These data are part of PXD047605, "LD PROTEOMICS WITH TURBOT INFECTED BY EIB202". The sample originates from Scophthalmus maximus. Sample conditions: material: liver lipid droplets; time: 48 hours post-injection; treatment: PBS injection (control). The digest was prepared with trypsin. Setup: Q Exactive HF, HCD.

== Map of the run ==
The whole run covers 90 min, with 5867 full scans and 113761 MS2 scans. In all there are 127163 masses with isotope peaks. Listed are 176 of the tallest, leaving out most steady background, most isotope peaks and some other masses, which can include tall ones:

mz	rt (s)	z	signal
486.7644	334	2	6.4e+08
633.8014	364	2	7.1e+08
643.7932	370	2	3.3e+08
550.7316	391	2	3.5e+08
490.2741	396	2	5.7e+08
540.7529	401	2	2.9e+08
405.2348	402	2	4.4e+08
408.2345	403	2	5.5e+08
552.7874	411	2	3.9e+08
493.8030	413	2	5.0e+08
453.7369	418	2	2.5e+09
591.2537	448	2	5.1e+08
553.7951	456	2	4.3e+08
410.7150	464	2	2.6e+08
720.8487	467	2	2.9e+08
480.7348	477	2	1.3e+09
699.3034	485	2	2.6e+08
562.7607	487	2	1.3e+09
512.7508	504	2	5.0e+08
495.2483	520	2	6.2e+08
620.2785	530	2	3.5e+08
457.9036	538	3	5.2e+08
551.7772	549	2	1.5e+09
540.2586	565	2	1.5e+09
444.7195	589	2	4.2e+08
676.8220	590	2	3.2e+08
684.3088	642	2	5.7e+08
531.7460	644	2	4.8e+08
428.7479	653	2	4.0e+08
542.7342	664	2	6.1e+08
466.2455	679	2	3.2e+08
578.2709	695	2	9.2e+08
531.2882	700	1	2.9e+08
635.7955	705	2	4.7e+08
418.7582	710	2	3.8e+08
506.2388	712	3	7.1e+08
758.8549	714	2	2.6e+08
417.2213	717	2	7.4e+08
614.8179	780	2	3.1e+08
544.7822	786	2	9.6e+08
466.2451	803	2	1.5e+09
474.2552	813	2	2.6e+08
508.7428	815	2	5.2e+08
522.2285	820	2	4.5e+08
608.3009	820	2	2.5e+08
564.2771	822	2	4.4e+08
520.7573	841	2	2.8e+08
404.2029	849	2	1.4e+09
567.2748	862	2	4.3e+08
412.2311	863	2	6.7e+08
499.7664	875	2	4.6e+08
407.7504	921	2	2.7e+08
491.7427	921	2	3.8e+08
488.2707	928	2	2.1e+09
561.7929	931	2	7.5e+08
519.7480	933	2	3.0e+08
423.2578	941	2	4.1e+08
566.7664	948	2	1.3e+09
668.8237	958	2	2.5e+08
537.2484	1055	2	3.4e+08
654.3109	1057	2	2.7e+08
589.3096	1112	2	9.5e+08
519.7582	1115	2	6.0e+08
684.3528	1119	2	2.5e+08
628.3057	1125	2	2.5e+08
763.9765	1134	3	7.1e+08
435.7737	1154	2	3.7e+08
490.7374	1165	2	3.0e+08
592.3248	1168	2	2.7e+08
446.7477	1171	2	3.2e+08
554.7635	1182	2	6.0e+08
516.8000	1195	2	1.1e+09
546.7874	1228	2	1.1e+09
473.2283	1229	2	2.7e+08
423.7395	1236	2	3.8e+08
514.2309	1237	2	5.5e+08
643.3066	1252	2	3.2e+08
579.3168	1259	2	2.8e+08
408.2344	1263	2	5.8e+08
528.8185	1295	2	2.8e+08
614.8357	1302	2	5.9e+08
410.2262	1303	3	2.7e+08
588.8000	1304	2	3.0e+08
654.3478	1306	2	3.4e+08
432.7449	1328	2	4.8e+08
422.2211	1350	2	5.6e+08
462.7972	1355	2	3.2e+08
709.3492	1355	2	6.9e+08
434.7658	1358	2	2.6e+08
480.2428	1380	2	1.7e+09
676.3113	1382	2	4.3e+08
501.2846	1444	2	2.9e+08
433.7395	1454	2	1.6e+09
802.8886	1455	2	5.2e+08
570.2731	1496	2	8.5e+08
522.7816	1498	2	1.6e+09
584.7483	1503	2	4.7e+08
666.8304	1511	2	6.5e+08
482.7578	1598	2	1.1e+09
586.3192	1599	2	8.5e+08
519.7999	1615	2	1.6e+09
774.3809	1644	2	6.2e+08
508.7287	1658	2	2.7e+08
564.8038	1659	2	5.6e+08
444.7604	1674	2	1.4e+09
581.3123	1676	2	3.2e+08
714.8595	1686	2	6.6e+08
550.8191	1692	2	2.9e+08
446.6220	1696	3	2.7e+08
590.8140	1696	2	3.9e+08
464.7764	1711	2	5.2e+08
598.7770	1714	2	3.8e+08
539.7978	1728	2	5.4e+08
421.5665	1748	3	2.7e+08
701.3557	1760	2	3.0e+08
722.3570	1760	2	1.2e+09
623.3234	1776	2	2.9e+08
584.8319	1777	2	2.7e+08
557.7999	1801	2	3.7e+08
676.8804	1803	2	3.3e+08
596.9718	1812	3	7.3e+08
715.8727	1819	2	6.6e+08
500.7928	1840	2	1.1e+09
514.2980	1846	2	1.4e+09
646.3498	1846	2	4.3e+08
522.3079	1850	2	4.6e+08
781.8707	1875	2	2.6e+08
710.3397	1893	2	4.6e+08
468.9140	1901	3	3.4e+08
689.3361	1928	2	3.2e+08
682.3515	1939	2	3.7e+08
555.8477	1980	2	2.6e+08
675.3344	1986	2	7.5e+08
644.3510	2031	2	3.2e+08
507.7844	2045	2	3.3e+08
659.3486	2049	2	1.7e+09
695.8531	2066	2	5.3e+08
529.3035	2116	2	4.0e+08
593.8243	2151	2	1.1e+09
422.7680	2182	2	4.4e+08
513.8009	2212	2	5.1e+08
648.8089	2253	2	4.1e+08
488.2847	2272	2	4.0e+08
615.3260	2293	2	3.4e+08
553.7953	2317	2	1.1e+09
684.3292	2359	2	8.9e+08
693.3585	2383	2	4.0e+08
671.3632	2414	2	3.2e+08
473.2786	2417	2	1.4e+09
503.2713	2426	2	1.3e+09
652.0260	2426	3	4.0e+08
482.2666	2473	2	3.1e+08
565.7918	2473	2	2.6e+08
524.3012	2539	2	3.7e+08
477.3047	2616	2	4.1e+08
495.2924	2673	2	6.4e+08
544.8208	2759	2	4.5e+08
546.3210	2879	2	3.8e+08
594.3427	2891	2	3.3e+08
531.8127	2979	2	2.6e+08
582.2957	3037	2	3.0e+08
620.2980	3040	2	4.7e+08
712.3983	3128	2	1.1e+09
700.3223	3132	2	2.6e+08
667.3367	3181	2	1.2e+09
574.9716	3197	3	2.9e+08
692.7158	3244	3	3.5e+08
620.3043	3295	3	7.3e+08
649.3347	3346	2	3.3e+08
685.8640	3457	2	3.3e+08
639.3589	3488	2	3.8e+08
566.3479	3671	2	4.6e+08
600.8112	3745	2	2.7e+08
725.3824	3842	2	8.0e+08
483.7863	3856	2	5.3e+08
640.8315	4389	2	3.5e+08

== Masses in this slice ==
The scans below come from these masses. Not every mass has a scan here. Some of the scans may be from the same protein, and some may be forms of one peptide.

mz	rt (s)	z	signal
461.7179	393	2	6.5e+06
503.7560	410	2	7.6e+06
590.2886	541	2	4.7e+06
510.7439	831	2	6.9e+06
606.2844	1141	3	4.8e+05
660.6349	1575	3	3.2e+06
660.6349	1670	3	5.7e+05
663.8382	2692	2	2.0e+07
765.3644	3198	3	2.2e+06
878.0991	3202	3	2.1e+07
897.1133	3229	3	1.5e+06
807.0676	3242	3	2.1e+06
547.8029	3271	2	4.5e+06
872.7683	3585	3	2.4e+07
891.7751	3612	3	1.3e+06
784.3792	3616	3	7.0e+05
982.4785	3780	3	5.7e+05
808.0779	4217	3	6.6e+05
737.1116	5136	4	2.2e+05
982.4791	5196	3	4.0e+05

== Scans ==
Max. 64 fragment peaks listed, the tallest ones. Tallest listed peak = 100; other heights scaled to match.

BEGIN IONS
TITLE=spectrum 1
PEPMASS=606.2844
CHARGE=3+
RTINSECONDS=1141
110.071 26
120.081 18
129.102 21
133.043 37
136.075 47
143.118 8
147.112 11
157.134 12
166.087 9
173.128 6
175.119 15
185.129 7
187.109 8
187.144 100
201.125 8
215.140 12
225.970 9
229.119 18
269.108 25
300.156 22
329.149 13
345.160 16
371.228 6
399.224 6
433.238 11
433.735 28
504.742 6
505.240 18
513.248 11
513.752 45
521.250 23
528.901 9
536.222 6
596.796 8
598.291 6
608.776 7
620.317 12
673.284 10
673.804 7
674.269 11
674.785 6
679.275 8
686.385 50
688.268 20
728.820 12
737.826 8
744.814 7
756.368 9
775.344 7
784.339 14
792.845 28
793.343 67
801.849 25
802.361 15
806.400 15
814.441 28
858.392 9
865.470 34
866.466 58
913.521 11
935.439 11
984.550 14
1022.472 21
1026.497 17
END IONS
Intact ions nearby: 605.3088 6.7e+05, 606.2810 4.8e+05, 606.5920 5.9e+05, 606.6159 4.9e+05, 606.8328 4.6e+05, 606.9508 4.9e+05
Identified fragments:
175.12: y1 +R
521.25: y4 +SC(cam)V
620.32: y5 +V
806.40: y6 +W
935.44: y7 +E
1022.47: y8 +S
608.78: y10++ +GH
737.83: y12++ +EE
801.85: y13++ +Q
858.39: y14++ +I
215.14: b2 +TI
728.82: y12-H2O++
792.85: y13-H2O++
793.34: y13-NH3++
187.14: a2
110.07: Imm-H
133.04: Imm-C(cam)
Likeliest peptide: TIQEEGHSEWVSC(cam)VR (0.99)
Protein: Heterogeneous nuclear ribonucleoprotein A/B (F2P81_007653, A0A6A4T510)

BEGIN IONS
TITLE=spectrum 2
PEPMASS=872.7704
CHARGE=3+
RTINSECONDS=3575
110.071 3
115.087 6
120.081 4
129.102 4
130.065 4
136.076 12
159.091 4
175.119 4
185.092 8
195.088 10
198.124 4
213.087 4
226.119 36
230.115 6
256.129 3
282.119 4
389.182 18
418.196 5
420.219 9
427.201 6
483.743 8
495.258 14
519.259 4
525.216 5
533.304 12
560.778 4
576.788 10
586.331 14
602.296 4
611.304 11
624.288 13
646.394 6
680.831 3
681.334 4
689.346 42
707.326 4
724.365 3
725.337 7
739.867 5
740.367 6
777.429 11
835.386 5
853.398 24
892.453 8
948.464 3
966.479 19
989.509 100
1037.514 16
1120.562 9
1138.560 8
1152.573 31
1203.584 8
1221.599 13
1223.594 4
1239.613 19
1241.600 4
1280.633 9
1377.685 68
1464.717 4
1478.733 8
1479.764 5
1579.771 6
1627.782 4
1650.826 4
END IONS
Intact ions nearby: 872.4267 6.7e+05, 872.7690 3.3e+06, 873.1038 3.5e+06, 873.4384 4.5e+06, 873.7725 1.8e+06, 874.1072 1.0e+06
Identified fragments:
175.12: y1 +R
420.22: y4 +SAS
533.30: y5 +L
646.39: y6 +I
777.43: y7 +M
892.45: y8 +D
989.51: y9 +P
495.26: y9++
1152.57: y10 +Y
576.79: y10++
1280.63: y11 +Q
1377.69: y12 +P
689.35: y12++
1478.73: y13 +T
739.87: y13++
1579.77: y14 +T
1650.83: y15 +A
195.09: b2 +GH
282.12: b3 +S
525.22: b5 +GW
624.29: b6 +V
725.34: b7 +T
853.40: b8 +Q
427.20: b8++
966.48: b9 +I
483.74: b9++
1037.51: b10 +A
519.26: b10++
1138.56: b11 +T
1239.61: b12 +T
1464.72: b14 +PQ
1627.78: b15 +Y
1221.60: b23++
680.83: y12-NH3++
707.33: b7-H2O
835.39: b8-H2O
418.20: b8-H2O++
948.46: b9-H2O
1120.56: b11-H2O
560.78: b11-H2O++
611.30: b12-H2O++
185.09: int(PD-CO)
198.12: int(PQ-CO)
213.09: int(PD)
226.12: int(PQ)
230.12: int(TQ)
389.18: int(PQY)
110.07: Imm-H
136.08: Imm-Y
159.09: Imm-W
681.33: y12-NH3++ 13C
740.37: y13++ 13C
Likeliest peptide: GHSGWVTQIATTPQYPDMILSASR (0.99)
Protein: Heterogeneous nuclear ribonucleoprotein A/B (F2P81_007653, A0A6A4T510)

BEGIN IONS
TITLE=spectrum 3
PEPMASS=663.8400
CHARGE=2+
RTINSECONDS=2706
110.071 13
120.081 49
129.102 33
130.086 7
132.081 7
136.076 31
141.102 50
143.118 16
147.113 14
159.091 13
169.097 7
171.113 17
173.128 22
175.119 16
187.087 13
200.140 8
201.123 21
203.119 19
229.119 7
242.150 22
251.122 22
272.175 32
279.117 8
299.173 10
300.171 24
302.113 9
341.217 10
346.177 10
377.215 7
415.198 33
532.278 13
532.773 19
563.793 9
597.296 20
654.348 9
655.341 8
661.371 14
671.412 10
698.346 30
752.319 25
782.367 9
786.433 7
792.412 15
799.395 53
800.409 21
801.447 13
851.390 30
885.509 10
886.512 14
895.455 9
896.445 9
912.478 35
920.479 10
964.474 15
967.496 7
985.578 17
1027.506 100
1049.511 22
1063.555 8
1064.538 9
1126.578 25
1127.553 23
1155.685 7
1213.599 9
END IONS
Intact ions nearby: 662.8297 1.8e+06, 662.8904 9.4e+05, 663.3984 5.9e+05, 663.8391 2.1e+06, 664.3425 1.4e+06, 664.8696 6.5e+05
Identified fragments:
175.12: y1 +R
377.22: y3 +TT
597.30: y5 +GY
698.35: y6 +T
799.40: y7 +T
912.48: y8 +L
1027.51: y9 +D
300.17: b2 +LW
415.20: b3 +D
782.37: y7-NH3
895.46: y8-NH3
272.18: a2
136.08: Imm-Y
159.09: Imm-W
Likeliest peptide: LWDLTTGYTTR (0.99)
Protein: Heterogeneous nuclear ribonucleoprotein A/B (F2P81_007653, A0A6A4T510)

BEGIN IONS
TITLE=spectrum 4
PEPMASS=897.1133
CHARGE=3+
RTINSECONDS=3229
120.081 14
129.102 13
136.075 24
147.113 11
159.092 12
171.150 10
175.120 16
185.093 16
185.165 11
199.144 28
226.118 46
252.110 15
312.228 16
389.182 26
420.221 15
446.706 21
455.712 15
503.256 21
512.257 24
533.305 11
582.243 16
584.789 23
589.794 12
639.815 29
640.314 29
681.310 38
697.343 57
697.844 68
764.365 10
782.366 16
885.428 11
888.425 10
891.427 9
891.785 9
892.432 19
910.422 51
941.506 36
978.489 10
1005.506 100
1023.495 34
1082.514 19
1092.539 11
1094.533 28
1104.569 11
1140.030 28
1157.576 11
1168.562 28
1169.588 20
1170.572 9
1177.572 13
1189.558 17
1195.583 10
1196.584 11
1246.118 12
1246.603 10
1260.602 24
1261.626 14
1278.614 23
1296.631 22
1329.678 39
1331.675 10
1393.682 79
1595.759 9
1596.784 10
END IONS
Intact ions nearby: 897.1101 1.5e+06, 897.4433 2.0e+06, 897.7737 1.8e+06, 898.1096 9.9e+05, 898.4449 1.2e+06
Identified fragments:
175.12: y1 +R
420.22: y4 +SAS
533.31: y5 +L
1005.51: y9
503.26: y9++
1168.56: y10 +Y
584.79: y10++
1595.76: y14
252.11: b2 +(cam)-GH
582.24: b5 +SGW
681.31: b6 +V
782.37: b7 +T
910.42: b8 +Q
455.71: b8++
1023.50: b9 +I
512.26: b9++
1094.53: b10 +A
1195.58: b11 +T
1296.63: b12 +T
1393.68: b13 +P
697.34: b13++
891.43: b16++ +QYP
941.51: y9-CH4SO
1104.57: y10-CH4SO
1329.68: y12-CH4SO
446.71: b8-H2O++
1177.57: b11-H2O
589.79: b11-NH3++
1278.61: b12-H2O
639.82: b12-H2O++
640.31: b12-NH3++
1170.57: b21-NH3++
226.12: int(PQ)
389.18: int(PQY)
136.08: Imm-Y
159.09: Imm-W
697.84: b13++ 13C
1196.58: b11 13C
Likeliest peptide: (cam)-GHSGWVTQIATTPQYPDM(ox)ILSASR (0.30) / GH(cam)SGWVTQIATTPQYPDM(ox)ILSASR (0.10) / anything else (0.60)
Positional isomers that this scan does not fully resolve.
Protein: Heterogeneous nuclear ribonucleoprotein A/B (F2P81_007653, A0A6A4T510), if the peptide is right

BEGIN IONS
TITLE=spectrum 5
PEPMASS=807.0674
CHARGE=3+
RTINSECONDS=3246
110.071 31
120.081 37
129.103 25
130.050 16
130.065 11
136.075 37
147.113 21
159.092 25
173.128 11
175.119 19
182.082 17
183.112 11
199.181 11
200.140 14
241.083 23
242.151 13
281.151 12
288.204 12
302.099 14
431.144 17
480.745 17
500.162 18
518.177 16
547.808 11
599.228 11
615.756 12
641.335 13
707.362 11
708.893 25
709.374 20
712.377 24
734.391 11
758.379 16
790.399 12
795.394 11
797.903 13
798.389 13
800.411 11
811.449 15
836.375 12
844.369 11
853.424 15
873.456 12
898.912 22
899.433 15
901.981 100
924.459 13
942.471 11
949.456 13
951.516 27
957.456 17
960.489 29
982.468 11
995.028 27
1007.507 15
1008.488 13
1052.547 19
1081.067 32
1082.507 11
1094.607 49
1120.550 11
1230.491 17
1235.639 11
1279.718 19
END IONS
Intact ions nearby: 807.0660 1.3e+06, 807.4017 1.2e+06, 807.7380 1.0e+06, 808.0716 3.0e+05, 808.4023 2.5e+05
Identified fragments:
175.12: y1 +R
641.34: y5
712.38: y6 +A
811.45: y7 +V
1094.61: y10 +PSV
547.81: y10++
1279.72: y12 +GK
708.89: y13++ +H
873.46: y16++ +ESI
901.98: y17++ +G
951.52: y18++ +V
995.03: y19++ +S
1052.55: y20++ +D
1081.07: y21++ +G
130.05: b1 +(ac)-S
431.14: b4 +EGD
518.18: b5 +S
241.08: b2-H2O
500.16: b5-H2O
599.23: b6-H2O
242.15: int(VAA)
302.10: int(EGD)
110.07: Imm-H
120.08: Imm-F
Likeliest peptide: (ac)-SEGDSVGESIHGKPSVVAAFFTR (0.99)
Protein: Putative tumor protein p73 (SMAX5B_014982, A0A2U9C1C4)

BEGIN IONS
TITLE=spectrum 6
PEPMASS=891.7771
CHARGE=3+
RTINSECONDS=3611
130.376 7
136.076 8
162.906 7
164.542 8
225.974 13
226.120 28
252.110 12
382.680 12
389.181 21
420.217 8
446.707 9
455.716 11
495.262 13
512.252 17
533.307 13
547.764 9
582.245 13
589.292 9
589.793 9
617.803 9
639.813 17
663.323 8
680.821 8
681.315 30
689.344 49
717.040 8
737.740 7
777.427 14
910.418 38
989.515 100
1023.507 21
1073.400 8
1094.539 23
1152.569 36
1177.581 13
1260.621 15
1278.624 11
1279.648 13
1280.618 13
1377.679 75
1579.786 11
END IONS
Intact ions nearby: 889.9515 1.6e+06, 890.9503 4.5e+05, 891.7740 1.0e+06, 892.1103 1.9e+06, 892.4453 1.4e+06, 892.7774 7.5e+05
Identified fragments:
420.22: y4
533.31: y5 +L
777.43: y7 +MI
989.52: y9 +PD
495.26: y9++
1152.57: y10 +Y
1280.62: y11 +Q
1377.68: y12 +P
689.34: y12++
1579.79: y14 +TT
252.11: b2 +(cam)-GH
582.25: b5 +SGW
681.32: b6 +V
910.42: b8 +TQ
455.72: b8++
1023.51: b9 +I
512.25: b9++
1094.54: b10 +A
547.76: b10++
680.82: y12-NH3++
382.68: b7-H2O++
446.71: b8-H2O++
1177.58: b11-H2O
589.29: b11-H2O++
589.79: b11-NH3++
1278.62: b12-H2O
639.81: b12-H2O++
226.12: int(PQ)
389.18: int(PQY)
136.08: Imm-Y
Likeliest peptide: (cam)-GHSGWVTQIATTPQYPDMILSASR (0.40) / GH(cam)SGWVTQIATTPQYPDMILSASR (0.30) / anything else (0.30)
Positional isomers that this scan does not fully resolve.
Protein: Heterogeneous nuclear ribonucleoprotein A/B (F2P81_007653, A0A6A4T510), if the peptide is right

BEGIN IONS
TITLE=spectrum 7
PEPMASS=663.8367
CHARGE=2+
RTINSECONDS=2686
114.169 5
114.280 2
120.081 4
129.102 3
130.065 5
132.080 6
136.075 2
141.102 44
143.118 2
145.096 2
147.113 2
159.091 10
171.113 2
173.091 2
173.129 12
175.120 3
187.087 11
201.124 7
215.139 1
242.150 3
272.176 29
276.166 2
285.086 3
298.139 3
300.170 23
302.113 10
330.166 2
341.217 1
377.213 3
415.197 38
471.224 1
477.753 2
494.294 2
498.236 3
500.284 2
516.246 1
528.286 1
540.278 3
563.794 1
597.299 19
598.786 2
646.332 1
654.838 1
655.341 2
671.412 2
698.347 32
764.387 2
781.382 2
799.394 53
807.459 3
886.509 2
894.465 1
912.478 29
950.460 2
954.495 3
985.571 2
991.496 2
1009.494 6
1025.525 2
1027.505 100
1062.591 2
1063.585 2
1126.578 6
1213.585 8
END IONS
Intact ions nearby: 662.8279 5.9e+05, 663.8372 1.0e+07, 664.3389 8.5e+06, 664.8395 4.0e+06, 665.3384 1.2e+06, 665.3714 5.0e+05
Same precursor as scan 3 and at about the same time. Recurring here: that scan's b3, y1, y3, y5, y6, y7, y8 and y9.
Identified fragments:
175.12: y1 +R
276.17: y2 +T
377.21: y3 +T
540.28: y4 +Y
597.30: y5 +G
698.35: y6 +T
799.39: y7 +T
912.48: y8 +L
1027.51: y9 +D
1213.59: y10 +W
300.17: b2 +LW
415.20: b3 +D
528.29: b4 +L
950.46: b8
781.38: y7-H2O
894.47: y8-H2O
1009.49: y9-H2O
598.79: y10-NH3++
272.18: a2
500.28: a4
654.84: precursor-H2O++
215.14: int(LT)
302.11: int(WD)
330.17: int(DLT)
516.25: int(WDLT)
136.08: Imm-Y
159.09: Imm-W
655.34: precursor-H2O++ 13C
Likeliest peptide: LWDLTTGYTTR (0.99)
Protein: Heterogeneous nuclear ribonucleoprotein A/B (F2P81_007653, A0A6A4T510)
Further peaks fit a co-eluting peptide: TVTAM(ox)DVVYALK (2+, m/z 663.85): y1 147.11, b2 201.12, y4 494.29, y7 807.46, y8 954.50, y10 1126.58

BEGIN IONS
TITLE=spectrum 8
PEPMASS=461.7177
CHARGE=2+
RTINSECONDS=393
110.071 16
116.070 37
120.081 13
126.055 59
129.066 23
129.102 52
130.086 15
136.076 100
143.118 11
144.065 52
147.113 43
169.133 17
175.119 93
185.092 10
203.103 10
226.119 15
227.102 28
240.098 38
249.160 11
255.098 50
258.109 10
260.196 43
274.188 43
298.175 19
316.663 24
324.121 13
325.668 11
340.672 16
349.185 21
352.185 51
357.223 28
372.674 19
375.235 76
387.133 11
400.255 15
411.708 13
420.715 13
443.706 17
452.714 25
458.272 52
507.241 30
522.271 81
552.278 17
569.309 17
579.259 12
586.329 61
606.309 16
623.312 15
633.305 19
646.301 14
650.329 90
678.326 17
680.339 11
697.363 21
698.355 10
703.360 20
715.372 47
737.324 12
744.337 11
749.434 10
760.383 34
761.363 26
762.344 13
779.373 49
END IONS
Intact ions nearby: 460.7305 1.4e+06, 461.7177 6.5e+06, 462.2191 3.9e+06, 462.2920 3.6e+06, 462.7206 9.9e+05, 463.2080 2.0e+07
Identified fragments:
175.12: y1 +R
274.19: y2 +V
375.24: y3 +T
522.27: y4 +M(ox)
650.33: y5 +Q
325.67: y5++
779.37: y6 +E
144.07: b1 +(ac)-T
357.22: y3-H2O
458.27: y4-CH4SO
586.33: y5-CH4SO
633.31: y5-NH3
316.66: y5-H2O++
715.37: y6-CH4SO
761.36: y6-H2O
762.34: y6-NH3
255.10: b2-H2O
116.07: a1
452.71: precursor-H2O++
Likeliest peptide: (ac)-TEQM(ox)TVR (0.99)
Protein: Heterogeneous nuclear ribonucleoprotein A/B (F2P81_007653, A0A6A4T510)
Further peaks fit a co-eluting peptide: YGPVSASDK (2+, m/z 462.23): y1 147.11, y5 507.24, y6 606.31, y7 703.36, y8 760.38

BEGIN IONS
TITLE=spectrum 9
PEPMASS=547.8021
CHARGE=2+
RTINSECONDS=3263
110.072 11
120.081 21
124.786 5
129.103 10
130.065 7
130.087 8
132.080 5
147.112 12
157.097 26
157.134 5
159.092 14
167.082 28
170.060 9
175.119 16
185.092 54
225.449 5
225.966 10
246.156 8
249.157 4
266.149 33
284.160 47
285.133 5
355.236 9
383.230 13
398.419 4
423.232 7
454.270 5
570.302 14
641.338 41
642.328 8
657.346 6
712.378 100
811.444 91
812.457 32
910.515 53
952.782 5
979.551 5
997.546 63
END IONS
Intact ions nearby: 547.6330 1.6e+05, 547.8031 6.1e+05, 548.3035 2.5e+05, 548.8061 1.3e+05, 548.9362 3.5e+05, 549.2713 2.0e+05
Compared with scan 5, this peptide measures about 1324.59 Da lighter. The peaks in common include scan 5's y1, y5, y6 and y7.
Identified fragments:
175.12: y1 +R
423.23: y3 +FT
570.30: y4 +F
641.34: y5 +A
712.38: y6 +A
811.44: y7 +V
910.52: y8 +V
997.55: y9 +S
185.09: b2 +PS
284.16: b3 +V
383.23: b4 +V
454.27: b5 +A
167.08: b2-H2O
266.15: b3-H2O
157.10: a2
355.24: a4
120.08: Imm-F
Likeliest peptide: PSVVAAFFTR (0.99)
Protein: Putative tumor protein p73 (SMAX5B_014982, A0A2U9C1C4)

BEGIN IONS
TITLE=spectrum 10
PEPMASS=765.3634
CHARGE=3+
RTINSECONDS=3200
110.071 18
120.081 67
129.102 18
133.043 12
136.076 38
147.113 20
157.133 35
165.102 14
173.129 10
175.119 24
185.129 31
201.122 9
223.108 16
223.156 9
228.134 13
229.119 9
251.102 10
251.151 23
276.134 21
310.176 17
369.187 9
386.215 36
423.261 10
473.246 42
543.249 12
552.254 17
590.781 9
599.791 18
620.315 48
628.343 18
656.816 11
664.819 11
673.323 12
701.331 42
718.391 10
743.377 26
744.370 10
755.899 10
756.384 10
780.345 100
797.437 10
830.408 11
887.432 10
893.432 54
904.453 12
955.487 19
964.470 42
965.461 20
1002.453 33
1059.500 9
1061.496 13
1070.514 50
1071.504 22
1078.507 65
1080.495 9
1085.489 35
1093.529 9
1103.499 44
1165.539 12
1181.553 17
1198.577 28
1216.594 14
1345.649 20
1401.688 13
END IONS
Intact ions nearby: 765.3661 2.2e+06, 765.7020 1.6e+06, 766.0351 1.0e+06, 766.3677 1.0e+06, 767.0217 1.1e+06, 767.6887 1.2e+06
Identified fragments:
175.12: y1 +R
386.22: y3 +PN
473.25: y4 +S
620.32: y5 +F
780.35: y6 +C(cam)
893.43: y7 +L
964.47: y8 +A
1078.51: y9 +N
251.15: b2 +HL
628.34: b5 +YTL
743.38: b6 +D
830.41: b7 +S
887.43: b8 +G
1002.45: b9 +D
1103.50: b10 +T
552.25: b10++
1216.59: b11 +I
1401.69: b13 +NA
701.33: b13++
369.19: y3-NH3
1061.50: y9-NH3
1070.51: y19-NH3++
1085.49: b10-H2O
543.25: b10-H2O++
1198.58: b11-H2O
599.79: b11-H2O++
656.82: b12-H2O++
223.16: a2
157.13: int(AL-CO)
185.13: int(AL)
201.12: int(LD-CO)
228.13: int(IN)
229.12: int(LD)
110.07: Imm-H
120.08: Imm-F
133.04: Imm-C(cam)
136.08: Imm-Y
Likeliest peptide: HLYTLDSGDTINALC(cam)FSPNR (0.90)
Protein: Heterogeneous nuclear ribonucleoprotein A/B (F2P81_007653, A0A6A4T510)

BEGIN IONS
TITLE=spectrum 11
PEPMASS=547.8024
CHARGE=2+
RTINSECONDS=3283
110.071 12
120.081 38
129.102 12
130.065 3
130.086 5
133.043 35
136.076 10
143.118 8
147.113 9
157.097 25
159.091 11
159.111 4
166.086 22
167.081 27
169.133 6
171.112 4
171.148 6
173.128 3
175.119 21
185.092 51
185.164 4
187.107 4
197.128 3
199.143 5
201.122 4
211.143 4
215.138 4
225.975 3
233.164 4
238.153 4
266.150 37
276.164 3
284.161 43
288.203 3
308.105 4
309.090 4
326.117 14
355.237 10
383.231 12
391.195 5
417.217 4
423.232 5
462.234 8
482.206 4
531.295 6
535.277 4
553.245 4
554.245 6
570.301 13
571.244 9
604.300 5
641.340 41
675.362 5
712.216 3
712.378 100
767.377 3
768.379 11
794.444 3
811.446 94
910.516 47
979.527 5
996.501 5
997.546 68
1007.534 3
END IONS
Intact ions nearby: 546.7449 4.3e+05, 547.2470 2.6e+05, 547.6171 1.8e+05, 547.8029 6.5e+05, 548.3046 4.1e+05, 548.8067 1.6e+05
Same precursor as scan 9 and at about the same time. Shared peaks include that scan's y1, y3, y4, y5, y6, y7, y8 and y9.
Identified fragments:
175.12: y1 +R
276.16: y2 +T
423.23: y3 +F
570.30: y4 +F
641.34: y5 +A
712.38: y6 +A
811.45: y7 +V
910.52: y8 +V
997.55: y9 +S
185.09: b2 +PS
284.16: b3 +V
383.23: b4 +V
979.53: y9-H2O
167.08: b2-H2O
266.15: b3-H2O
157.10: a2
355.24: a4
143.12: int(VA-CO)
159.11: int(SV-CO)
171.11: int(VA)
171.15: int(VV-CO)
187.11: int(SV)
199.14: int(VV)
120.08: Imm-F
Likeliest peptide: PSVVAAFFTR (0.99)
Protein: Putative tumor protein p73 (SMAX5B_014982, A0A2U9C1C4)

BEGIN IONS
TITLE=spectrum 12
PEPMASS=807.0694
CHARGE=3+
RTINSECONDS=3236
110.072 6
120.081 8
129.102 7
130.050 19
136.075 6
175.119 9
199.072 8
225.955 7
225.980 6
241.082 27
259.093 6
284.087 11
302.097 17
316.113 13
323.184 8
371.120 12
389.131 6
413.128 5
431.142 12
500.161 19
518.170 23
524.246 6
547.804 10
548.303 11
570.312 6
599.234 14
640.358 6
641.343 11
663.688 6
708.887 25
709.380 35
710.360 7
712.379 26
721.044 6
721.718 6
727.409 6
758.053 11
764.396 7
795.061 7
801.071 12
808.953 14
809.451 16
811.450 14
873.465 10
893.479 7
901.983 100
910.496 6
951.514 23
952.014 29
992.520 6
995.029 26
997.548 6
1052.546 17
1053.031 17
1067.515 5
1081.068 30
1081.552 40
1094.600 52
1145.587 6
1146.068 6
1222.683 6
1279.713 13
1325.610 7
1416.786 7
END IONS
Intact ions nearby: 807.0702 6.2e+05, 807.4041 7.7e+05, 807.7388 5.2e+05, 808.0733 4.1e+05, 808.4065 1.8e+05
The same precursor as scan 5 and at about the same time. Shared peaks include scan 5's y12, y13++, y16++, y17++, y18++, y19++, y20++ and y21++.
Identified fragments:
175.12: y1 +R
570.31: y4 +FFT
641.34: y5 +A
712.38: y6 +A
811.45: y7 +V
997.55: y9 +SV
1094.60: y10 +P
547.80: y10++
1222.68: y11 +K
1279.71: y12 +G
640.36: y12++
1416.79: y13 +H
708.89: y13++
808.95: y15++ +SI
873.47: y16++ +E
901.98: y17++ +G
951.51: y18++ +V
995.03: y19++ +S
1052.55: y20++ +D
1081.07: y21++ +G
721.04: y21+++
1145.59: y22++ +E
130.05: b1 +(ac)-S
259.09: b2 +E
316.11: b3 +G
431.14: b4 +D
518.17: b5 +S
1325.61: b13
893.48: y8-NH3
241.08: b2-H2O
413.13: b4-H2O
500.16: b5-H2O
599.23: b6-H2O
801.07: precursor-H2O+++
284.09: int(EGD-H2O)
302.10: int(EGD)
323.18: int(HGK)
389.13: int(EGDS)
110.07: Imm-H
120.08: Imm-F
548.30: y10++ 13C
809.45: y15++ 13C
952.01: y18++ 13C
Likeliest peptide: (ac)-SEGDSVGESIHGKPSVVAAFFTR (0.99)
Protein: Putative tumor protein p73 (SMAX5B_014982, A0A2U9C1C4)

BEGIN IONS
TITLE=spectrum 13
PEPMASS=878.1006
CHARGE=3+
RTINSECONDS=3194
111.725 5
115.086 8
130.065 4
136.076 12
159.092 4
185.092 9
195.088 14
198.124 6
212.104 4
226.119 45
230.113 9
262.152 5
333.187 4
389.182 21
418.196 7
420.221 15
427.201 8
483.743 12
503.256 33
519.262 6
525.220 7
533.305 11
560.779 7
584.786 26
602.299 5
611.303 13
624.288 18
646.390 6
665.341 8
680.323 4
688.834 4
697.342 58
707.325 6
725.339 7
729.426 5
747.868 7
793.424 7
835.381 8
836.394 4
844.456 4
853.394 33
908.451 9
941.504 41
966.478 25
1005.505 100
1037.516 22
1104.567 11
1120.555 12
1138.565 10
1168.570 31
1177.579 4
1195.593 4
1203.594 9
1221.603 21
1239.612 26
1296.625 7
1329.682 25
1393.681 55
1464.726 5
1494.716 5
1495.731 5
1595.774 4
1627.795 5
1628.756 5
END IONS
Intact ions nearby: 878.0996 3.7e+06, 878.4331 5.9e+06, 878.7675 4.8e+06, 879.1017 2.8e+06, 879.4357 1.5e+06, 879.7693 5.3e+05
Against scan 2, the neutral mass is about 15.99 Da heavier. Shared peaks include scan 2's b10++, b11, b12, b14, b15, y4, y5 and y6. Moved by the same mass, divided by the ion's charge: that scan's y7 to 793.42, y8 to 908.45, y9 to 1005.51, y9++ to 503.26, y10 to 1168.57.
Identified fragments:
262.15: y2 +SR
333.19: y3 +A
420.22: y4 +S
533.31: y5 +L
646.39: y6 +I
793.42: y7 +M(ox)
908.45: y8 +D
1005.51: y9 +P
503.26: y9++
1168.57: y10 +Y
584.79: y10++
1296.63: y11 +Q
1393.68: y12 +P
697.34: y12++
1494.72: y13 +T
747.87: y13++
1595.77: y14 +T
195.09: b2 +GH
525.22: b5 +SGW
624.29: b6 +V
725.34: b7 +T
853.39: b8 +Q
427.20: b8++
966.48: b9 +I
483.74: b9++
1037.52: b10 +A
519.26: b10++
1138.57: b11 +T
1239.61: b12 +T
1464.73: b14 +PQ
1627.80: b15 +Y
729.43: y7-CH4SO
844.46: y8-CH4SO
941.50: y9-CH4SO
1104.57: y10-CH4SO
1329.68: y12-CH4SO
665.34: y12-CH4SO++
688.83: y12-NH3++
707.33: b7-H2O
835.38: b8-H2O
418.20: b8-H2O++
1120.56: b11-H2O
560.78: b11-H2O++
1221.60: b12-H2O
611.30: b12-H2O++
198.12: int(PQ-CO)
212.10: int(TQ-H2O)
226.12: int(PQ)
230.11: int(TQ)
389.18: int(PQY)
136.08: Imm-Y
159.09: Imm-W
1495.73: y13 13C
Likeliest peptide: GHSGWVTQIATTPQYPDM(ox)ILSASR (0.99)
Protein: Heterogeneous nuclear ribonucleoprotein A/B (F2P81_007653, A0A6A4T510)

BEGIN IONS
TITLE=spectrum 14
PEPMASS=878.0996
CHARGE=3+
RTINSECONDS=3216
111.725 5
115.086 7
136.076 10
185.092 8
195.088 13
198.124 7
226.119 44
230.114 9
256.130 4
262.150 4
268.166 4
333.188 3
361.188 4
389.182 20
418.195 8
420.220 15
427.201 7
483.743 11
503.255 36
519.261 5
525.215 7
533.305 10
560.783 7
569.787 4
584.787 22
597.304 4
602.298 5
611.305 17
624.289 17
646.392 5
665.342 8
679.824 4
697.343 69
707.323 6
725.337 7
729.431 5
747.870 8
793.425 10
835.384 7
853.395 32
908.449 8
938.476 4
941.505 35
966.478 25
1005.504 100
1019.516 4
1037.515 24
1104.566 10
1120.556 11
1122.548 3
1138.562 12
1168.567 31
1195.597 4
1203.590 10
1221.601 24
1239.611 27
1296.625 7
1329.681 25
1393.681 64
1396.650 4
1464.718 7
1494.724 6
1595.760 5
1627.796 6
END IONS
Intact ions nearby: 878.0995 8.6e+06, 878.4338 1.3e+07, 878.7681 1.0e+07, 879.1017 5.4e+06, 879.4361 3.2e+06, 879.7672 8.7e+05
Same precursor as scan 13 and at about the same time. Shared peaks include that scan's y10, y10++, y11, y12, y12++, y13, y13++ and y14.
Identified fragments:
262.15: y2 +SR
333.19: y3 +A
420.22: y4 +S
533.31: y5 +L
646.39: y6 +I
793.43: y7 +M(ox)
908.45: y8 +D
1005.50: y9 +P
503.26: y9++
1168.57: y10 +Y
584.79: y10++
1296.63: y11 +Q
1393.68: y12 +P
697.34: y12++
1494.72: y13 +T
747.87: y13++
1595.76: y14 +T
195.09: b2 +GH
525.22: b5 +SGW
624.29: b6 +V
725.34: b7 +T
853.40: b8 +Q
427.20: b8++
966.48: b9 +I
483.74: b9++
1037.52: b10 +A
519.26: b10++
1138.56: b11 +T
569.79: b11++
1239.61: b12 +T
1464.72: b14 +PQ
1627.80: b15 +Y
729.43: y7-CH4SO
941.51: y9-CH4SO
1104.57: y10-CH4SO
1329.68: y12-CH4SO
665.34: y12-CH4SO++
707.32: b7-H2O
835.38: b8-H2O
418.20: b8-H2O++
1120.56: b11-H2O
560.78: b11-H2O++
1221.60: b12-H2O
611.31: b12-H2O++
198.12: int(PQ-CO)
226.12: int(PQ)
230.11: int(TQ)
389.18: int(PQY)
136.08: Imm-Y
Likeliest peptide: GHSGWVTQIATTPQYPDM(ox)ILSASR (0.99)
Protein: Heterogeneous nuclear ribonucleoprotein A/B (F2P81_007653, A0A6A4T510)

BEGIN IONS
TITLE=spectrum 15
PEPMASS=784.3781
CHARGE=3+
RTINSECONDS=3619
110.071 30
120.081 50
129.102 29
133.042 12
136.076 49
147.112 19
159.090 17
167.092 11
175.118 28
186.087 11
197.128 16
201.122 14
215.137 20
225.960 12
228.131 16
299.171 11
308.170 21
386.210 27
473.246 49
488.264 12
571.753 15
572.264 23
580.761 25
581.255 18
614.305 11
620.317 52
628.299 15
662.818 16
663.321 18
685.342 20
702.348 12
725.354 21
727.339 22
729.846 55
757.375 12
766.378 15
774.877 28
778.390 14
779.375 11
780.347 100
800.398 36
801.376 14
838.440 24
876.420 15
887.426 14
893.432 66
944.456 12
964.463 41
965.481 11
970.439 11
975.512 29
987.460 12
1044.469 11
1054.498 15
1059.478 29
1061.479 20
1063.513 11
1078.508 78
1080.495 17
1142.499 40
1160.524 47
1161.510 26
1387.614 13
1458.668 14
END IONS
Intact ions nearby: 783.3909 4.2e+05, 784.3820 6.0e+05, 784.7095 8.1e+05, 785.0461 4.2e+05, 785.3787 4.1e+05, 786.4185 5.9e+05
Compared with scan 10, the neutral mass is about 57.04 Da heavier. Shared peaks include scan 10's y1, y3, y4, y5, y6, y7, y8 and y9. Shifted by that mass, divided by the ion's charge: that scan's b8 to 944.46, b9 to 1059.48, b10 to 1160.52, b13++ to 729.85.
Identified fragments:
175.12: y1 +R
386.21: y3 +PN
473.25: y4 +S
620.32: y5 +F
780.35: y6 +C(cam)
893.43: y7 +L
964.46: y8 +A
1078.51: y9 +N
308.17: b2 +H(cam)L
800.40: b6
887.43: b7 +S
944.46: b8 +G
1059.48: b9 +D
1160.52: b10 +T
580.76: b10++
1458.67: b13 +INA
729.85: b13++
876.42: y7-NH3
1061.48: y9-NH3
1142.50: b10-H2O
571.75: b10-H2O++
628.30: b11-H2O++
1080.50: b19-NH3++
167.09: a1
186.09: int(NA)
197.13: int(TL-H2O)
215.14: int(TL)
299.17: int(INA)
110.07: Imm-H
120.08: Imm-F
133.04: Imm-C(cam)
136.08: Imm-Y
Likeliest peptide: H(cam)LYTLDSGDTINALC(cam)FSPNR (0.65) / anything else (0.35)
Protein: Heterogeneous nuclear ribonucleoprotein A/B (F2P81_007653, A0A6A4T510), if the peptide is right

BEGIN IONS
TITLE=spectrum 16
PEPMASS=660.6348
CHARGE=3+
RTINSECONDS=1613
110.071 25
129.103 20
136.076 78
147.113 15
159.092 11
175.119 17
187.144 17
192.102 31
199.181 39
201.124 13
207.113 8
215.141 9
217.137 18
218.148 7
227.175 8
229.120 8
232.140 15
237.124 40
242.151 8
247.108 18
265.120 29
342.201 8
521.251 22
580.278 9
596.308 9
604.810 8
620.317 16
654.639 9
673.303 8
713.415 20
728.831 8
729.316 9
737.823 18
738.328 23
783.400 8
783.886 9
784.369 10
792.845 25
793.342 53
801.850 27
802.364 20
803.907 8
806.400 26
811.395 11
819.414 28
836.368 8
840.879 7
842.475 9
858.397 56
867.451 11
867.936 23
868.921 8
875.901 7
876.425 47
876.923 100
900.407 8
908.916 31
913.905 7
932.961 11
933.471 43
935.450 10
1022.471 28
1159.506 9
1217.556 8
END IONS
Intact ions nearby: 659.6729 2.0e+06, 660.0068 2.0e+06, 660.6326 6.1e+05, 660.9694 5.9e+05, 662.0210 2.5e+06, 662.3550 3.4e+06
Against scan 1, the neutral mass is about 163.05 Da heavier. Shared peaks include scan 1's y4, y5, y6, y7, y8, y12++, y13++ and y14++.
Identified fragments:
175.12: y1 +R
521.25: y4 +SC(cam)V
620.32: y5 +V
806.40: y6 +W
935.45: y7 +E
1022.47: y8 +S
580.28: y9++ +H
673.30: y11++ +EG
737.82: y12++ +E
801.85: y13++ +Q
858.40: y14++ +I
908.92: y15++ +T
265.12: b2 +YT
728.83: y12-H2O++
729.32: y12-NH3++
792.85: y13-H2O++
793.34: y13-NH3++
900.41: y15-NH3++
247.11: b2-H2O
237.12: a2
654.64: precursor-H2O+++
187.14: int(TI-CO)
215.14: int(TI)
242.15: int(IQ)
110.07: Imm-H
136.08: Imm-Y
159.09: Imm-W
738.33: y12++ 13C
Likeliest peptide: YTIQEEGHSEWVSC(cam)VR (0.99)
Protein: Heterogeneous nuclear ribonucleoprotein A/B (F2P81_007653, A0A6A4T510)

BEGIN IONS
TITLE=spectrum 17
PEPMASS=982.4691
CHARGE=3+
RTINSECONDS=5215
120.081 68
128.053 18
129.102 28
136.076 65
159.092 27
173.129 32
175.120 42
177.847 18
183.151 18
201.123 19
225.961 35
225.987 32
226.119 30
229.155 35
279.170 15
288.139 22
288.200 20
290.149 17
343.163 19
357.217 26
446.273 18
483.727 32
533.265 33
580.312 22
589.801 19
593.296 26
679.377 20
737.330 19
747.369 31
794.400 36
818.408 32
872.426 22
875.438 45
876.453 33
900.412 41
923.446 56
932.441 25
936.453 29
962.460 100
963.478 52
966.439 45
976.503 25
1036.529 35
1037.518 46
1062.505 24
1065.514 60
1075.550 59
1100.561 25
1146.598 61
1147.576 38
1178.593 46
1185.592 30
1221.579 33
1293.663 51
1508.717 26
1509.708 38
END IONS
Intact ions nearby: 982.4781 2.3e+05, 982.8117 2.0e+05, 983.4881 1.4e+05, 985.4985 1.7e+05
Identified fragments:
175.12: y1 +R
288.20: y2 +L
446.27: y4 +GT
747.37: y6 +WD
818.41: y7 +A
875.44: y8 +G
962.46: y9 +S
1075.55: y10 +L
1146.60: y11 +A
1293.66: y12 +F
966.44: b9
483.73: b9++
1065.51: b10 +V
533.27: b10++
1178.59: b11 +I
589.80: b11++
900.41: b17++
932.44: y18-NH3++
1037.52: a10
173.13: int(IS-CO)
201.12: int(IS)
120.08: Imm-F
159.09: Imm-W
Likeliest peptide: GHSHFVSDVVISSDGQFALSGAWDGTLR (0.90)
Protein: Heterogeneous nuclear ribonucleoprotein A/B (F2P81_007653, A0A6A4T510)

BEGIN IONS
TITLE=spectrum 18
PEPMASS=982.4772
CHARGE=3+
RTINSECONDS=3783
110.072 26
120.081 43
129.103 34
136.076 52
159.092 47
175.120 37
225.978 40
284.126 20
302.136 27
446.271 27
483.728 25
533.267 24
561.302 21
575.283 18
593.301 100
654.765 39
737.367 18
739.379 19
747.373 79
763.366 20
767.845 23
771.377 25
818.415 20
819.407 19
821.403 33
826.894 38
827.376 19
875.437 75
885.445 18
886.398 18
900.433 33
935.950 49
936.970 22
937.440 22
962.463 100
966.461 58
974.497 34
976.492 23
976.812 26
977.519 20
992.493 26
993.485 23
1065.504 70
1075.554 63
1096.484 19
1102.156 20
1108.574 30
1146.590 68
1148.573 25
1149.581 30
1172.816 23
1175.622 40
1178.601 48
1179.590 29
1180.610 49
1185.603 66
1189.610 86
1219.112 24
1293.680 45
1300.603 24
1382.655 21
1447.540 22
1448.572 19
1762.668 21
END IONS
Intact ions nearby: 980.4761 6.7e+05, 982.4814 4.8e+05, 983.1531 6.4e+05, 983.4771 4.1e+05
Same precursor as scan 17, but 24 min earlier. Shared peaks include that scan's y4, y6, y7, y8, y9, y10, y11 and y12.
Identified fragments:
175.12: y1 +R
446.27: y4 +GTL
561.30: y5 +D
747.37: y6 +W
818.42: y7 +A
875.44: y8 +G
962.46: y9 +S
1075.55: y10 +L
1146.59: y11 +A
1293.68: y12 +F
966.46: b9
483.73: b9++
1065.50: b10 +V
533.27: b10++
1178.60: b11 +I
826.89: b16++
900.43: b17++ +F
935.95: b18++ +A
992.49: b19++ +L
976.49: precursor-H2O+++
976.81: precursor-NH3+++
284.13: int(VSD-H2O)
302.14: int(VSD)
110.07: Imm-H
120.08: Imm-F
159.09: Imm-W
Likeliest peptide: GHSHFVSDVVISSDGQFALSGAWDGTLR (0.90)
Protein: Heterogeneous nuclear ribonucleoprotein A/B (F2P81_007653, A0A6A4T510)

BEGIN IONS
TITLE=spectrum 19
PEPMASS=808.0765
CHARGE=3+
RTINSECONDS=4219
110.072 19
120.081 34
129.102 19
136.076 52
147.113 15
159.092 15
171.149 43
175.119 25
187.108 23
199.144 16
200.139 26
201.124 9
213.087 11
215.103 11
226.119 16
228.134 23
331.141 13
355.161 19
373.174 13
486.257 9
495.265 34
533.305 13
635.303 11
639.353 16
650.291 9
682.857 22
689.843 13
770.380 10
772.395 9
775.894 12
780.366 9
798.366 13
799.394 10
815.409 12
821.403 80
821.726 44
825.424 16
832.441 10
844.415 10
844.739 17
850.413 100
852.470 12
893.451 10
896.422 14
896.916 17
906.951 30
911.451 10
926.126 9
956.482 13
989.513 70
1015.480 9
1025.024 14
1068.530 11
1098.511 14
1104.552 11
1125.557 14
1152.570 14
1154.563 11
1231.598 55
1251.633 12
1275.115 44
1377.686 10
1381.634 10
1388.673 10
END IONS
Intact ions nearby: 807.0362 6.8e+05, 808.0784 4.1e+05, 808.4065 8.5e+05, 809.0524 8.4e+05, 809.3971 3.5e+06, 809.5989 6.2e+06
Relative to scan 2, this peptide measures about 194.08 Da lighter. The peaks in common include scan 2's y1, y5, y9, y9++, y10 and y12. Moved by the same mass: scan 2's b5 to 331.14 (b3 here), b9 to 772.40 (b7 here).
Identified fragments:
175.12: y1 +R
533.31: y5
989.51: y9
495.27: y9++
1152.57: y10 +Y
1377.69: y12 +PQ
331.14: b3 +SGW
772.40: b7
486.26: y9-H2O++
825.42: b8-H2O
1125.56: b11-NH3
136.08: Imm-Y
159.09: Imm-W
Likeliest peptide: SGWVTQIATTPQYPDMILSASR (0.85) / anything else (0.15)
Protein: Heterogeneous nuclear ribonucleoprotein A/B (F2P81_007653, A0A6A4T510)

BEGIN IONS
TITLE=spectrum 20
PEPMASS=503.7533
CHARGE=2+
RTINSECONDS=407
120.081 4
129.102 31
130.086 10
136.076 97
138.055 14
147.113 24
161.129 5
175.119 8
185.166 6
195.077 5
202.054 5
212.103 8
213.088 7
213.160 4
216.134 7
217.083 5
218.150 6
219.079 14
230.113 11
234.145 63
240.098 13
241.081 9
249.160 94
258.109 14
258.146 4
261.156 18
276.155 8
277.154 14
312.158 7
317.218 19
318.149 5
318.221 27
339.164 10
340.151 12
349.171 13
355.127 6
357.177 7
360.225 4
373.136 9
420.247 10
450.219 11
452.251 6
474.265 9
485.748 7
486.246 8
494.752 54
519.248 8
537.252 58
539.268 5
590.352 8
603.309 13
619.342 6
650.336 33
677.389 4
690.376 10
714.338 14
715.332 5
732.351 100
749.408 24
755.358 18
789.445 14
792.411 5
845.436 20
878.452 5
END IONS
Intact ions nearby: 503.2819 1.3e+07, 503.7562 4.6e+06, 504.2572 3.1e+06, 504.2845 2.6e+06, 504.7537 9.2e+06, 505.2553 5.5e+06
Identified fragments:
147.11: y1 +K
234.15: y2 +S
349.17: y3 +N(deam)
450.22: y4 +T
537.25: y5 +S
650.34: y6 +I
749.41: y7 +V
878.45: y8 +E
258.11: b2 +QE
357.18: b3 +V
129.10: y1-H2O
130.09: y1-NH3
216.13: y2-H2O
519.25: y5-H2O
240.10: b2-H2O
241.08: b2-NH3
339.16: b3-H2O
340.15: b3-NH3
452.25: b4-H2O
755.36: b7-H2O
230.11: a2
494.75: precursor-H2O++
Likeliest peptide: QEVISTN(deam)SK (0.90)
Protein: Heterogeneous nuclear ribonucleoprotein A/B (F2P81_007653, A0A6A4T510)

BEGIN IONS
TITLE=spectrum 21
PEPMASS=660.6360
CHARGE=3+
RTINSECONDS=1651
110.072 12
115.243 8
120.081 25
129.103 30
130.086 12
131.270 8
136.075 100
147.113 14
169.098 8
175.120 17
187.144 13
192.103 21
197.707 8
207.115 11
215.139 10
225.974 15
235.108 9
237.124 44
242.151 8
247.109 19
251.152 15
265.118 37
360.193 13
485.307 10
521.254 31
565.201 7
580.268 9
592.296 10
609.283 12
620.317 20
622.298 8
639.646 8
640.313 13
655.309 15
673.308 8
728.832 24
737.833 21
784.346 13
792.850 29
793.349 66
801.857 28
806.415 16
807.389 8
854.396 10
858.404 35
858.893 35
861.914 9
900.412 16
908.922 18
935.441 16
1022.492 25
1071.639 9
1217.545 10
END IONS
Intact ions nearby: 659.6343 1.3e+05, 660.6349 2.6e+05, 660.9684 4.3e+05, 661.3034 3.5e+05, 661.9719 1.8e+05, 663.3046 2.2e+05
The same precursor as scan 16. Shared peaks include that scan's y7, y8, y9++, y11++, y12++, y13++, y14++ and y15++.
Identified fragments:
175.12: y1 +R
521.25: y4 +SC(cam)V
620.32: y5 +V
806.42: y6 +W
935.44: y7 +E
1022.49: y8 +S
580.27: y9++ +H
673.31: y11++ +EG
737.83: y12++ +E
801.86: y13++ +Q
858.40: y14++ +I
908.92: y15++ +T
265.12: b2 +YT
728.83: y12-H2O++
792.85: y13-H2O++
793.35: y13-NH3++
900.41: y15-NH3++
247.11: b2-H2O
360.19: b3-H2O
237.12: a2
187.14: int(TI-CO)
215.14: int(TI)
242.15: int(IQ)
110.07: Imm-H
136.08: Imm-Y
Likeliest peptide: YTIQEEGHSEWVSC(cam)VR (0.99)
Protein: Heterogeneous nuclear ribonucleoprotein A/B (F2P81_007653, A0A6A4T510)

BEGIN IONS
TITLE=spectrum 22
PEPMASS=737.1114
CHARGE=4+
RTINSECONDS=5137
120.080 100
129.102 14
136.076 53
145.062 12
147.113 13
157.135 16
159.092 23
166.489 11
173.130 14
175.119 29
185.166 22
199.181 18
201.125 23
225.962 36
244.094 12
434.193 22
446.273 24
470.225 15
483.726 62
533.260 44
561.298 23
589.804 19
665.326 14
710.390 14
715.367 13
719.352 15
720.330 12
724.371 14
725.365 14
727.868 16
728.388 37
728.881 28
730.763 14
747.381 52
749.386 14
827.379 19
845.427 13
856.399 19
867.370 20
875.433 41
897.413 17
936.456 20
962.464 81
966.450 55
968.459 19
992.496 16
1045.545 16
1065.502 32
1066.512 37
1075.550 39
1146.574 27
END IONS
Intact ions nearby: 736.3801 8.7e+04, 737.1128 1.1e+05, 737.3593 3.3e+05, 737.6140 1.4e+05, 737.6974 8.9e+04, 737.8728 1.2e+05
The same neutral mass as scan 18, in a different charge state, but 23 min later. Recurring here: that scan's y1, y4, y5, y6, y8, y9, y10 and y11.
Identified fragments:
175.12: y1 +R
446.27: y4 +GTL
561.30: y5 +D
747.38: y6 +W
875.43: y8 +GA
962.46: y9 +S
1075.55: y10 +L
1146.57: y11 +A
665.33: b6
867.37: b8 +SD
434.19: b8++
966.45: b9 +V
483.73: b9++
1065.50: b10 +V
533.26: b10++
589.80: b11++ +I
992.50: b19++
145.06: int(SG)
173.13: int(IS-CO)
201.13: int(IS)
120.08: Imm-F
159.09: Imm-W
1066.51: b10 13C
Likeliest peptide: GHSHFVSDVVISSDGQFALSGAWDGTLR (0.90)
Protein: Heterogeneous nuclear ribonucleoprotein A/B (F2P81_007653, A0A6A4T510)

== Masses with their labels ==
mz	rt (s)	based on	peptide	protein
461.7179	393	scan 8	(ac)-TEQM(ox)TVR	Heterogeneous nuclear ribonucleoprotein A/B (A0A6A4T510)
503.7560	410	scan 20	QEVISTN(deam)SK	Heterogeneous nuclear ribonucleoprotein A/B (A0A6A4T510)
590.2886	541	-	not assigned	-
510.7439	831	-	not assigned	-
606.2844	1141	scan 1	TIQEEGHSEWVSC(cam)VR	Heterogeneous nuclear ribonucleoprotein A/B (A0A6A4T510)
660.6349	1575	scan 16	YTIQEEGHSEWVSC(cam)VR	Heterogeneous nuclear ribonucleoprotein A/B (A0A6A4T510)
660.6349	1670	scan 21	YTIQEEGHSEWVSC(cam)VR	Heterogeneous nuclear ribonucleoprotein A/B (A0A6A4T510)
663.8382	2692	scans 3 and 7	LWDLTTGYTTR	Heterogeneous nuclear ribonucleoprotein A/B (A0A6A4T510)
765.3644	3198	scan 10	HLYTLDSGDTINALC(cam)FSPNR	Heterogeneous nuclear ribonucleoprotein A/B (A0A6A4T510)
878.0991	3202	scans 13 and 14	GHSGWVTQIATTPQYPDM(ox)ILSASR	Heterogeneous nuclear ribonucleoprotein A/B (A0A6A4T510)
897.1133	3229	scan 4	(cam)-GHSGWVTQIATTPQYPDM(ox)ILSASR (only a guess)	Heterogeneous nuclear ribonucleoprotein A/B (A0A6A4T510), if the peptide is right
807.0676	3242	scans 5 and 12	(ac)-SEGDSVGESIHGKPSVVAAFFTR	Putative tumor protein p73 (A0A2U9C1C4)
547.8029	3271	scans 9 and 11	PSVVAAFFTR	Putative tumor protein p73 (A0A2U9C1C4)
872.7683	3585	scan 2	GHSGWVTQIATTPQYPDMILSASR	Heterogeneous nuclear ribonucleoprotein A/B (A0A6A4T510)
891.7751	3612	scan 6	(cam)-GHSGWVTQIATTPQYPDMILSASR (only a guess)	Heterogeneous nuclear ribonucleoprotein A/B (A0A6A4T510), if the peptide is right
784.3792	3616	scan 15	H(cam)LYTLDSGDTINALC(cam)FSPNR (uncertain)	Heterogeneous nuclear ribonucleoprotein A/B (A0A6A4T510), if the peptide is right
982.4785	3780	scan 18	GHSHFVSDVVISSDGQFALSGAWDGTLR	Heterogeneous nuclear ribonucleoprotein A/B (A0A6A4T510)
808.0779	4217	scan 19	SGWVTQIATTPQYPDMILSASR	Heterogeneous nuclear ribonucleoprotein A/B (A0A6A4T510)
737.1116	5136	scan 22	GHSHFVSDVVISSDGQFALSGAWDGTLR	Heterogeneous nuclear ribonucleoprotein A/B (A0A6A4T510)
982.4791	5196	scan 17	GHSHFVSDVVISSDGQFALSGAWDGTLR	Heterogeneous nuclear ribonucleoprotein A/B (A0A6A4T510)

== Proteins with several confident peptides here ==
- Scans 1, 2, 3, 7, 8, 10, 13, 14, 16, 17, 18, 19, 20, 21 and 22: 9 peptides of Heterogeneous nuclear ribonucleoprotein A/B (F2P81_007653, A0A6A4T510). These scans cover residues 742-748, 753-776, 801-839, 880-895, 966-985 and 1012-1020 of its 1632 residues. Scans 4, 6 and 15 may belong here too.
- Scans 5, 9, 11 and 12: 2 peptides of Putative tumor protein p73 (SMAX5B_014982, A0A2U9C1C4). These scans cover residues 680-702 of its 1587 residues.